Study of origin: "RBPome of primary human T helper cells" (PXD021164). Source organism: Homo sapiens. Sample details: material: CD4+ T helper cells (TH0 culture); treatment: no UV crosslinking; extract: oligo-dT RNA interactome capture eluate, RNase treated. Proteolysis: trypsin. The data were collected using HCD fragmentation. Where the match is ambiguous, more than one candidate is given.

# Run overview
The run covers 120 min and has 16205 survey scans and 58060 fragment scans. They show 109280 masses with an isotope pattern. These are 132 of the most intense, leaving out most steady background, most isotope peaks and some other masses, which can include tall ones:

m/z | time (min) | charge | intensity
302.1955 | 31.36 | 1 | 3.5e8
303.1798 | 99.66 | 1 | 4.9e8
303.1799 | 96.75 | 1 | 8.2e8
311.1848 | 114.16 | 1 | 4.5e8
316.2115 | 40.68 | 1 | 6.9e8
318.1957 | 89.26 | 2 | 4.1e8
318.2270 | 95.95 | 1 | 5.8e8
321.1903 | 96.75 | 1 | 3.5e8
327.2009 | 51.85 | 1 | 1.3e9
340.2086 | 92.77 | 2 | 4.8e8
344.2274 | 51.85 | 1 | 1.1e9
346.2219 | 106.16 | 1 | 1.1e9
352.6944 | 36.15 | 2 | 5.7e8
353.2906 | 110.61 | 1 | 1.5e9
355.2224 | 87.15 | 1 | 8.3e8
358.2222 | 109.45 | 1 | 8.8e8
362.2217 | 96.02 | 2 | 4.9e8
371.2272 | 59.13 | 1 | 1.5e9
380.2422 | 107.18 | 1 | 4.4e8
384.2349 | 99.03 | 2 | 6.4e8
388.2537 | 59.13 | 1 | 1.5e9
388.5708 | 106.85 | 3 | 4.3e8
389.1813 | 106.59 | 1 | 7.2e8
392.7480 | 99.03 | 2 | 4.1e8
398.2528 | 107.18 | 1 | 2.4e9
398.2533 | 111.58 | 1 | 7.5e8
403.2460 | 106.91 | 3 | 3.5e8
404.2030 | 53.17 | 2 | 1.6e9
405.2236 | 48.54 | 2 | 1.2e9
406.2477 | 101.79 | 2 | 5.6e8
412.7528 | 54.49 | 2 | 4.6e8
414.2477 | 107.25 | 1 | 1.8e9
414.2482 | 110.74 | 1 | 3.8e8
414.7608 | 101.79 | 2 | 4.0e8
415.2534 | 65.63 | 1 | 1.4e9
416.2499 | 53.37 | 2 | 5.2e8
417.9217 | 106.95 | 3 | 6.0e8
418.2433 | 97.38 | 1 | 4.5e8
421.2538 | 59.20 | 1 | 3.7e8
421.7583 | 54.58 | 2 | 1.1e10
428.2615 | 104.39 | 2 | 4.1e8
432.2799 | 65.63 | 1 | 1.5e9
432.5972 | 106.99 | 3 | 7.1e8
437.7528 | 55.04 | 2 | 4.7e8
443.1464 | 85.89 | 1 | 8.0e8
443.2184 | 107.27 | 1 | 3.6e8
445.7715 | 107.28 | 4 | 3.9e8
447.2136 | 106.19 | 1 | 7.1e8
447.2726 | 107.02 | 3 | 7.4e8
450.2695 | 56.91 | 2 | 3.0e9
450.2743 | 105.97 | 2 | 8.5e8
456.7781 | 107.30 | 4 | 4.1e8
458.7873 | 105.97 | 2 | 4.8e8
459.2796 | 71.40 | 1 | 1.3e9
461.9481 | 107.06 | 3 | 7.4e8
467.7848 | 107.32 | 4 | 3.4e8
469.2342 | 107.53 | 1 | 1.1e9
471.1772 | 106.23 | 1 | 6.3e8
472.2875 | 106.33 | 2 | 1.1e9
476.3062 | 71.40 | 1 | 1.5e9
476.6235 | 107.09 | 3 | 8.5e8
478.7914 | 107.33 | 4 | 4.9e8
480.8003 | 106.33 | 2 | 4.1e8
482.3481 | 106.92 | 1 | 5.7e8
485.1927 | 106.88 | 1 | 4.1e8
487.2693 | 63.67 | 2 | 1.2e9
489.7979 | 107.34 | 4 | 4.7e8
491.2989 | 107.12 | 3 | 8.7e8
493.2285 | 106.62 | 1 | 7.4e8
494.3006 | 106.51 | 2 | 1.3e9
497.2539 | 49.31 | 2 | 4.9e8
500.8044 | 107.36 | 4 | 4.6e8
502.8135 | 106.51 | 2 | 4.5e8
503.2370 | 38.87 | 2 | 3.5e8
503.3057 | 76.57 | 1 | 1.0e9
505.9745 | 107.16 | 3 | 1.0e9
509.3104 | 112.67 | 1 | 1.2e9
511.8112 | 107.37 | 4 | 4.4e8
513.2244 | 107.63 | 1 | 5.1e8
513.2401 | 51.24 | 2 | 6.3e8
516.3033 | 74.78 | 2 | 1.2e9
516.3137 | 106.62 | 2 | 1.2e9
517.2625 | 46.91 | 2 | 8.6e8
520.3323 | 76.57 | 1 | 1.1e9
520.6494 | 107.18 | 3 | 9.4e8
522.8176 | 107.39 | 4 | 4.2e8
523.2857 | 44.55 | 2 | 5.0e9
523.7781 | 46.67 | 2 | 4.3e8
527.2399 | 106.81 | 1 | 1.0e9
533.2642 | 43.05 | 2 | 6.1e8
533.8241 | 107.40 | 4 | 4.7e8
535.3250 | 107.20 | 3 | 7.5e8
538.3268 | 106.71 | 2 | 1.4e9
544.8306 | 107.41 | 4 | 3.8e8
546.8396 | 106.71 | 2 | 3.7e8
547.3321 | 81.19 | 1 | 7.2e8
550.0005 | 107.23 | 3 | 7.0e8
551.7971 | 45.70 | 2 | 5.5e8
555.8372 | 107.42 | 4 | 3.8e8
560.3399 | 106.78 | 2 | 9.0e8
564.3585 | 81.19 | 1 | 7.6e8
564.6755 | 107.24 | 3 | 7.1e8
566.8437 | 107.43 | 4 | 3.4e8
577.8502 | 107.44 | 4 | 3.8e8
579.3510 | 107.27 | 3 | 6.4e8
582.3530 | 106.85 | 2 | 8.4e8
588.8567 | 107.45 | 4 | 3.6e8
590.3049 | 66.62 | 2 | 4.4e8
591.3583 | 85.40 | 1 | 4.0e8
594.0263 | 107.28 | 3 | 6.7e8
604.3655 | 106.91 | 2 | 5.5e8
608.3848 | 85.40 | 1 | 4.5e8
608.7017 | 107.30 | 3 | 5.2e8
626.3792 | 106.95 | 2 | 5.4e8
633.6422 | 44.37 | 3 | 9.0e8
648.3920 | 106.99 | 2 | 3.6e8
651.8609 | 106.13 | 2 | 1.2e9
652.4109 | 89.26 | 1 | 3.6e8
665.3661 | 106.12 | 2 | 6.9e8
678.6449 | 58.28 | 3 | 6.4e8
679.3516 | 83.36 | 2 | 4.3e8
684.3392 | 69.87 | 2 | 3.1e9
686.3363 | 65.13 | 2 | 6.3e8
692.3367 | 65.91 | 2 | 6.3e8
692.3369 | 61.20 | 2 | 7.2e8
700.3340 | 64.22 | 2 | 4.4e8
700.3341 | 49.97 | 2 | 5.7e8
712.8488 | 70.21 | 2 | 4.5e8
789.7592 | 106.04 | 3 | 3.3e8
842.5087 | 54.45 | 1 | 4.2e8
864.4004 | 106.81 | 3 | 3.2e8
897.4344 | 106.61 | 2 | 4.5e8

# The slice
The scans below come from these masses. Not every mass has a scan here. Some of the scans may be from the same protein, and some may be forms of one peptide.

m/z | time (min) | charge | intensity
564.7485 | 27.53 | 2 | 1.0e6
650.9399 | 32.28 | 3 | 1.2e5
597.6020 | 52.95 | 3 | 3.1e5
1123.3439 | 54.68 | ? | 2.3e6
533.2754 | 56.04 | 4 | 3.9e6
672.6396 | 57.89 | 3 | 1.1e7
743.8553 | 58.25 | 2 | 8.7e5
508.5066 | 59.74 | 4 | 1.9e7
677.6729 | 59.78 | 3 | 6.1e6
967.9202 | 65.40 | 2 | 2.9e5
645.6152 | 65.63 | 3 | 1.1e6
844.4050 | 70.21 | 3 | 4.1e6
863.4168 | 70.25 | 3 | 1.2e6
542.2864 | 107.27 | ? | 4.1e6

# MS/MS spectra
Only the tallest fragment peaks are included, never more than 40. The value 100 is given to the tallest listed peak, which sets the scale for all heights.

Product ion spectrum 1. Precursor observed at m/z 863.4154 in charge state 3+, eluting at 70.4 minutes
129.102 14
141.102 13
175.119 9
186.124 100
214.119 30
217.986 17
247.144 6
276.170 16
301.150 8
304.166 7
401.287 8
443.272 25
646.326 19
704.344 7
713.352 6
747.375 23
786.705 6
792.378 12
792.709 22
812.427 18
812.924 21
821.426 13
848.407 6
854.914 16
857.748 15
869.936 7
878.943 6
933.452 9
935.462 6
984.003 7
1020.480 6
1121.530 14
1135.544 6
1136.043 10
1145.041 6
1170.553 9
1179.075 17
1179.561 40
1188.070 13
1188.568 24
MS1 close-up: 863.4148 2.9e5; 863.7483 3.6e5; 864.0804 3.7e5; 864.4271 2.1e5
Fragment annotation:
175.119	y1
186.124	a2
214.119	b2
301.150	b3
401.287	y3
443.272	y7²⁺
713.352	y12-H2O²⁺
792.378	y21³⁺
792.709	y21³⁺ isotope
812.427	y14-H2O²⁺
812.924	y14-H2O²⁺ isotope
821.426	y14²⁺
869.936	y15-H2O²⁺
878.943	y15²⁺
1135.544	y20-H2O²⁺
1136.043	y20-NH3²⁺
1188.070	y21²⁺
1188.568	y21²⁺ isotope
Assignment: [Carbamidomethyl]-GVSGSC[Carbamidomethyl]NIDVVC[Carbamidomethyl]PEGDGRRDIIR (40%); alternatively anything else (60%)

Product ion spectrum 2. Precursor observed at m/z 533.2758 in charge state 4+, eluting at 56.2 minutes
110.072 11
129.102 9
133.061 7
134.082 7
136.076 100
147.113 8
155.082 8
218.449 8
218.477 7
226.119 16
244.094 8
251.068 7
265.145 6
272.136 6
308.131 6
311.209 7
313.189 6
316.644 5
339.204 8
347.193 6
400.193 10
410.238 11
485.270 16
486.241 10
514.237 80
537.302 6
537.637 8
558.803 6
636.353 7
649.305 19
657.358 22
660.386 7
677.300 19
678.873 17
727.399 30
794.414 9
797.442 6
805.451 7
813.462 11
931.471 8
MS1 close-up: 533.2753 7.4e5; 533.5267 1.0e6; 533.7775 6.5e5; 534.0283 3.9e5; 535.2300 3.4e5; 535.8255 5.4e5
Fragment annotation:
110.072	Imm-H
129.102	y1-H2O
136.076	Imm-Y
147.113	y1
155.082	int PG
226.119	int PGA
244.094	int DQ
272.136	b2
313.189	int GAIA
339.204	int PGAI
347.193	y3
400.193	b3
410.238	int PGAIA
485.270	y14³⁺
486.241	a4
514.237	b4
649.305	a5
657.358	y6
677.300	b5
678.873	y13²⁺
727.399	y14²⁺
794.414	y7
931.471	y8
Assignment: RDQNYPGAIAIHHPNVAEK (99%)

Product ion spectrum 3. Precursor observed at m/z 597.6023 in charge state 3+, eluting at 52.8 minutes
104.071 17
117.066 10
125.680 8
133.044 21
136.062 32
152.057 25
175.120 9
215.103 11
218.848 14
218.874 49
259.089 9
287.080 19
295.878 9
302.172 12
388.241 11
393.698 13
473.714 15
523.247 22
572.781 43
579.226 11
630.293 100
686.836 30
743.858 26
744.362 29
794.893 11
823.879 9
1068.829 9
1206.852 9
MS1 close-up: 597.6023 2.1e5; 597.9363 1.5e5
Fragment annotation:
117.066	a2
133.044	Imm-C(cam)
175.120	y1
215.103	int DV
287.080	b3-H2O
388.241	y3
393.698	y7²⁺
473.714	y8²⁺
523.247	y9²⁺
572.781	y10²⁺
630.293	y11²⁺
686.836	y12²⁺
743.858	y13²⁺
744.362	y13²⁺ isotope
823.879	y14²⁺
Assignment: GSC[Carbamidomethyl]NIDVVC[Carbamidomethyl]PEGDGRR (99%)

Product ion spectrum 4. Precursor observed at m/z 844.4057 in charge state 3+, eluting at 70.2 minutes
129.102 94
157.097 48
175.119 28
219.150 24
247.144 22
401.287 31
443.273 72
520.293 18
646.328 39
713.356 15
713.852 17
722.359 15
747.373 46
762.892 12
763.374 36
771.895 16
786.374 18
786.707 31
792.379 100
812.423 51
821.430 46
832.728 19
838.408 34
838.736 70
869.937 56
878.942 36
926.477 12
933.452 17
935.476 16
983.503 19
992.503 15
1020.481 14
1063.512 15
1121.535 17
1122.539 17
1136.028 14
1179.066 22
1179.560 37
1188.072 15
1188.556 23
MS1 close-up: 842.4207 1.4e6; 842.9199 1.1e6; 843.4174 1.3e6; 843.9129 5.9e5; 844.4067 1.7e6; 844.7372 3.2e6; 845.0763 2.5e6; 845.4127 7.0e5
Fragment annotation:
129.102	a2
157.097	b2
175.119	y1
401.287	y3
443.273	y7²⁺
520.293	y9-H2O²⁺
713.356	y12-H2O²⁺
713.852	y12-NH3²⁺
722.359	y12²⁺
762.892	y13-H2O²⁺
763.374	y13-NH3²⁺
771.895	y13²⁺
792.379	y21³⁺
812.423	y14-H2O²⁺
821.430	y14²⁺
838.408	precursor-H2O³⁺
838.736	precursor-NH3³⁺
869.937	y15-H2O²⁺
878.942	y15²⁺
926.477	y16-H2O²⁺
935.476	y16²⁺
983.503	y17-H2O²⁺
992.503	y17²⁺
1063.512	y18-H2O²⁺
1136.028	y20-NH3²⁺
1179.560	y21-NH3²⁺
1188.072	y21²⁺
Assignment: GVSGSC[Carbamidomethyl]NIDVVC[Carbamidomethyl]PEGDGRRDIIR (90%)

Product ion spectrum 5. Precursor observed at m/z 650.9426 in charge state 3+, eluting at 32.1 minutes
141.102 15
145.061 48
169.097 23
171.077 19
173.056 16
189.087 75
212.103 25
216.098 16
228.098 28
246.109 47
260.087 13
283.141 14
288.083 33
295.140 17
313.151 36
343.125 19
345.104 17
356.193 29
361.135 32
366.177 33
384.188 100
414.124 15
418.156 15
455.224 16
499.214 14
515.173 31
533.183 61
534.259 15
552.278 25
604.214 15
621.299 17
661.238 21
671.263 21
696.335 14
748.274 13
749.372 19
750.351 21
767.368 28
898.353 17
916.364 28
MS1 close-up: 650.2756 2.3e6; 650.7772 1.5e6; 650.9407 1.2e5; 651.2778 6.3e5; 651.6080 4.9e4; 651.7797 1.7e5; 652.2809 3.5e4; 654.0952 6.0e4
Fragment annotation:
141.102	a2
145.061	y2-H2O
169.097	b2
216.098	int ASG
260.087	int DGS
283.141	b3
295.140	int PNT-H2O
313.151	int PNT
356.193	a4
366.177	b4-H2O
384.188	b4
552.278	b6
621.299	b7-H2O
696.335	b8
767.368	b9
898.353	y9
Assignment: APNTPASGANGDGSM[Oxidation]SQTQSG (90%)

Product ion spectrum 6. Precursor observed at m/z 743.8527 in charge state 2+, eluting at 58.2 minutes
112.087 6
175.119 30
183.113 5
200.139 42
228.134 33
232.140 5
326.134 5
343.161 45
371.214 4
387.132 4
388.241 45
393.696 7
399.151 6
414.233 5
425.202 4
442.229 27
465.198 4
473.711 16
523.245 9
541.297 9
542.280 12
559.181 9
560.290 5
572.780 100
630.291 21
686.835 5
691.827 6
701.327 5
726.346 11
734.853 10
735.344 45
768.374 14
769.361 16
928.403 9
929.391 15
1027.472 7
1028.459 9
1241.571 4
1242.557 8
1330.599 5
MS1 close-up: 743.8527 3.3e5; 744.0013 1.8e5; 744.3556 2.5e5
Compared with scan 3, this peptide measures about 304.09 Da lighter. The peaks in common include that scan's y1, y3, y7²⁺, y8²⁺, y9²⁺, y10²⁺, y11²⁺ and y12²⁺.
Fragment annotation:
112.087	Imm-R-NH3
175.119	y1
200.139	a2
228.134	b2
326.134	b3-NH3
343.161	b3
371.214	y3-NH3
387.132	int C[Carbamidomethyl]PE
388.241	y3
393.696	y7²⁺
399.151	int PEGD
414.233	a4
425.202	b4-NH3
442.229	b4
465.198	y8-NH3²⁺
473.711	y8²⁺
523.245	y9²⁺
541.297	b5
542.280	y5-H2O
560.290	y5
572.780	y10²⁺
630.291	y11²⁺
686.835	y12²⁺
701.327	b6
734.853	precursor-H2O²⁺
735.344	precursor-NH3²⁺
768.374	y7-H2O
769.361	y7-NH3
928.403	y8-H2O
929.391	y8-NH3
1027.472	y9-H2O
1028.459	y9-NH3
1241.571	y11-H2O
1242.557	y11-NH3
Assignment: NIDVVC[Carbamidomethyl]PEGDGRR (90%)

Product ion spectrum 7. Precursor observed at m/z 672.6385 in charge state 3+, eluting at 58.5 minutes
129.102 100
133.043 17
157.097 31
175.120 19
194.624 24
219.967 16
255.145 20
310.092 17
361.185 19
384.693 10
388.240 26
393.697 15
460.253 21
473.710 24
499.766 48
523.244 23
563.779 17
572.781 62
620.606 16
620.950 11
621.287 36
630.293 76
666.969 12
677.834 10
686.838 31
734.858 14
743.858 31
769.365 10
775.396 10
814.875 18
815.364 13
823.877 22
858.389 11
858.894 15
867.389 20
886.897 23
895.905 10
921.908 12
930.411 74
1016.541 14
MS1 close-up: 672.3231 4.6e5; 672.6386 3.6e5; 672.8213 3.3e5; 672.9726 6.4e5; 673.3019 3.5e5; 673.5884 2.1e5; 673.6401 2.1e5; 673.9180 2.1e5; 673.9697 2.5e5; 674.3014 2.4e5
Fragment annotation:
129.102	a2
133.043	Imm-C(cam)
157.097	b2
175.120	y1
194.624	y3²⁺
384.693	y7-H2O²⁺
388.240	y3
393.697	y7²⁺
473.710	y8²⁺
523.244	y9²⁺
563.779	y10-H2O²⁺
572.781	y10²⁺
620.606	y17³⁺
621.287	y11-H2O²⁺
630.293	y11²⁺
666.969	precursor-NH3³⁺
677.834	y12-H2O²⁺
686.838	y12²⁺
734.858	y13-H2O²⁺
743.858	y13²⁺
769.365	y7-NH3
814.875	y14-H2O²⁺
815.364	y14-NH3²⁺
823.877	y14²⁺
858.389	y15-H2O²⁺
858.894	y15-H2O²⁺ isotope
867.389	y15²⁺
886.897	y16-H2O²⁺
895.905	y16²⁺
921.908	y17-NH3²⁺
930.411	y17²⁺
Assignment: GVS[Dehydrated]GSC[Carbamidomethyl]NIDVVC[Carbamidomethyl]PEGDGRR (30%); alternatively GVSGS[Dehydrated]C[Carbamidomethyl]NIDVVC[Carbamidomethyl]PEGDGRR (30%); alternatively GVSGSC[Carbamidomethyl]NID[Dehydrated]VVC[Carbamidomethyl]PEGDGRR (25%)

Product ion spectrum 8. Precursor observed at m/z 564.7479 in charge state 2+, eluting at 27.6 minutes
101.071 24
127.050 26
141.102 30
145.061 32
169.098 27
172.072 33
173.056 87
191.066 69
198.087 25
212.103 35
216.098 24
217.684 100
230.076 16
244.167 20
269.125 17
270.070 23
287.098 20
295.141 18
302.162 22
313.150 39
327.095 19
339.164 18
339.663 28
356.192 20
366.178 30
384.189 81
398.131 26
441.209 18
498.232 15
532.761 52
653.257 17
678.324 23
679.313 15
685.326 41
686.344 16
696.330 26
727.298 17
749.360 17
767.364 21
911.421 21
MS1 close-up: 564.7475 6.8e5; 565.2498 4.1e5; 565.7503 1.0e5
Compared with scan 5, this peptide measures about 822.32 Da lighter. Shared peaks include that scan's b2, b4, b8 and b9.
Fragment annotation:
141.102	a2
169.098	b2
173.056	y2-H2O
191.066	y2
198.087	int ASG-H2O
216.098	int ASG
230.076	y3-H2O
287.098	int NGD
295.141	int PNT-H2O
313.150	int PNT
356.192	a4
366.178	b4-H2O
384.189	b4
498.232	int PASGAN
678.324	b8-H2O
679.313	b8-NH3
696.330	b8
727.298	y9-H2O
749.360	b9-H2O
767.364	b9
Assignment: APNTPASGANGDG (90%)

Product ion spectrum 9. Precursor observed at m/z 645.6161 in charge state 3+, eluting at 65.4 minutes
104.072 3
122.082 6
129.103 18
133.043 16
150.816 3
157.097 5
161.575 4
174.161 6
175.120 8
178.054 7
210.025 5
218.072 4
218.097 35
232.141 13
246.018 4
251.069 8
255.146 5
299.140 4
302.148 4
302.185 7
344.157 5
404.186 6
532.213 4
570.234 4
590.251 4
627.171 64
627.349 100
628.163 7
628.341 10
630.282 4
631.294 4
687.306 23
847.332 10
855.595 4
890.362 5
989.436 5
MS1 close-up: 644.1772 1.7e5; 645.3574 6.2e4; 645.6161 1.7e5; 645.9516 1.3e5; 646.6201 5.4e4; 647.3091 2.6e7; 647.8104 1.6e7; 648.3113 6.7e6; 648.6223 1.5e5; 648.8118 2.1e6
Fragment annotation:
129.103	a2
133.043	Imm-C(cam)
157.097	b2
175.120	y1
232.141	y2
344.157	y6²⁺
404.186	y4
590.251	y5
687.306	y6
847.332	y7
890.362	b9
989.436	b10
Assignment: GVSGSC[Carbamidomethyl]NIDVVC[Carbamidomethyl]PE[Carbamidomethyl]GDGR (55%); alternatively GVSGSC[Carbamidomethyl]NIDVVC[Carbamidomethyl]PEGD[Carbamidomethyl]GR (20%); alternatively anything else (25%)

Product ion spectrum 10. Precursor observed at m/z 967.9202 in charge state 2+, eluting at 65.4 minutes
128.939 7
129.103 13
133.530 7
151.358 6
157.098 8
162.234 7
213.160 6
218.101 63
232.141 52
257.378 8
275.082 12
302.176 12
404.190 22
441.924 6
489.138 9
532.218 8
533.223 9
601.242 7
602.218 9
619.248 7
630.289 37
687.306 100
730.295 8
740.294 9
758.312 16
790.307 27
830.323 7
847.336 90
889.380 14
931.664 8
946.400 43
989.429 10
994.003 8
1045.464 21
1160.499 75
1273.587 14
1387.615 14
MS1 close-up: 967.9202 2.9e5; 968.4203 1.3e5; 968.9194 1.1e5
Fragment annotation:
129.103	a2
157.098	b2
232.141	y2
275.082	int C[Carbamidomethyl]N
404.190	y4
687.306	y6
758.312	b8-NH3
830.323	y7-NH3
847.336	y7
946.400	y8
989.429	b10
1045.464	y9
1160.499	y10
1273.587	y11
1387.615	y12
Assignment: GVSGSC[Carbamidomethyl]NIDVVC[Carbamidomethyl]PE[Carbamidomethyl]GDGR (60%); alternatively GVSGSC[Carbamidomethyl]NIDVVC[Carbamidomethyl]PEGD[Carbamidomethyl]GR (10%); alternatively anything else (30%)

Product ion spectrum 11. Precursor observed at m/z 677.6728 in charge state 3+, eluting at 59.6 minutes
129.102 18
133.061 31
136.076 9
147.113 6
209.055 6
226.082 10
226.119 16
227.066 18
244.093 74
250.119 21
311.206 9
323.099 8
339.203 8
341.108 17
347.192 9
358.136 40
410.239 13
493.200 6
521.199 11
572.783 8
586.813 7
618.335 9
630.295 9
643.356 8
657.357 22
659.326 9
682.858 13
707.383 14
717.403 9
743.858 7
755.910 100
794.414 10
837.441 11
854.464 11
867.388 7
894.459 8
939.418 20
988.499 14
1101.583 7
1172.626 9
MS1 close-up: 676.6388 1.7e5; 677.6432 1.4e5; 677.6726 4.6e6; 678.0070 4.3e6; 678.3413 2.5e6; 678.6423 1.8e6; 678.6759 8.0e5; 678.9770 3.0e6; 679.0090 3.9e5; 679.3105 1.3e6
Against scan 2, the neutral mass is about 99.08 Da lighter. Shared peaks include scan 2's y1, y3, y6 and y7.
Fragment annotation:
129.102	y1-H2O
136.076	Imm-Y
147.113	y1
226.082	b2-H2O
226.119	int PGA
227.066	b2-NH3
244.093	b2
339.203	int PGAI
341.108	b3-NH3
347.192	y3
358.136	b3
410.239	int PGAIA
521.199	b4
586.813	y10²⁺
643.356	y11²⁺
657.357	y6
707.383	y13²⁺
755.910	y14²⁺
794.414	y7
837.441	y15²⁺
894.459	y16²⁺
988.499	y8
1101.583	y9
1172.626	y10
Assignment: DQNYPGAIAIH[Carbamidomethyl]HPNVAEK (85%); alternatively anything else (15%)

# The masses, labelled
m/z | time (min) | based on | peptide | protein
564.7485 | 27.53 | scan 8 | APNTPASGANGDG | Protease 1 (P15636) of Achromobacter lyticus, a contaminant
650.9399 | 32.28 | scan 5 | APNTPASGANGDGSM[Oxidation]SQTQSG | Protease 1 (P15636) of Achromobacter lyticus, a contaminant
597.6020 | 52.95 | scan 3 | GSC[Carbamidomethyl]NIDVVC[Carbamidomethyl]PEGDGRR | Protease 1 (P15636) of Achromobacter lyticus, a contaminant
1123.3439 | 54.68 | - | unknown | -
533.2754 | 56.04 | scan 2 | RDQNYPGAIAIHHPNVAEK | Protease 1 (P15636) of Achromobacter lyticus, a contaminant
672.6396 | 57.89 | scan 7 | GVS[Dehydrated]GSC[Carbamidomethyl]NIDVVC[Carbamidomethyl]PEGDGRR (site uncertain) | Protease 1 (P15636) of Achromobacter lyticus, a contaminant
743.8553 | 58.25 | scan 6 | NIDVVC[Carbamidomethyl]PEGDGRR | Protease 1 (P15636) of Achromobacter lyticus, a contaminant
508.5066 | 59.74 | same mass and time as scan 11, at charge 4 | DQNYPGAIAIH[Carbamidomethyl]HPNVAEK | Protease 1 (P15636) of Achromobacter lyticus, a contaminant
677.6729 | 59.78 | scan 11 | DQNYPGAIAIH[Carbamidomethyl]HPNVAEK | Protease 1 (P15636) of Achromobacter lyticus, a contaminant
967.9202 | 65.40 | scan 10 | GVSGSC[Carbamidomethyl]NIDVVC[Carbamidomethyl]PE[Carbamidomethyl]GDGR (uncertain) | Protease 1 (P15636) of Achromobacter lyticus, a contaminant, if the peptide is right
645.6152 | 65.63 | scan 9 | GVSGSC[Carbamidomethyl]NIDVVC[Carbamidomethyl]PE[Carbamidomethyl]GDGR (uncertain) | Protease 1 (P15636) of Achromobacter lyticus, a contaminant, if the peptide is right
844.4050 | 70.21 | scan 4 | GVSGSC[Carbamidomethyl]NIDVVC[Carbamidomethyl]PEGDGRRDIIR | Protease 1 (P15636) of Achromobacter lyticus, a contaminant
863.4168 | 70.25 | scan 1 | [Carbamidomethyl]-GVSGSC[Carbamidomethyl]NIDVVC[Carbamidomethyl]PEGDGRRDIIR (only a guess) | Protease 1 (P15636) of Achromobacter lyticus, a contaminant, if the peptide is right
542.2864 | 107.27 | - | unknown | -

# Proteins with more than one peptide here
- Scans 2, 3, 4, 5, 6, 7, 8 and 11: 8 peptides of Protease 1 (P15636, Achromobacter lyticus), a common contaminant. These scans cover residues 206-228, 287-307 and 342-360 of its 653 residues. Scans 1, 9 and 10 may belong here too.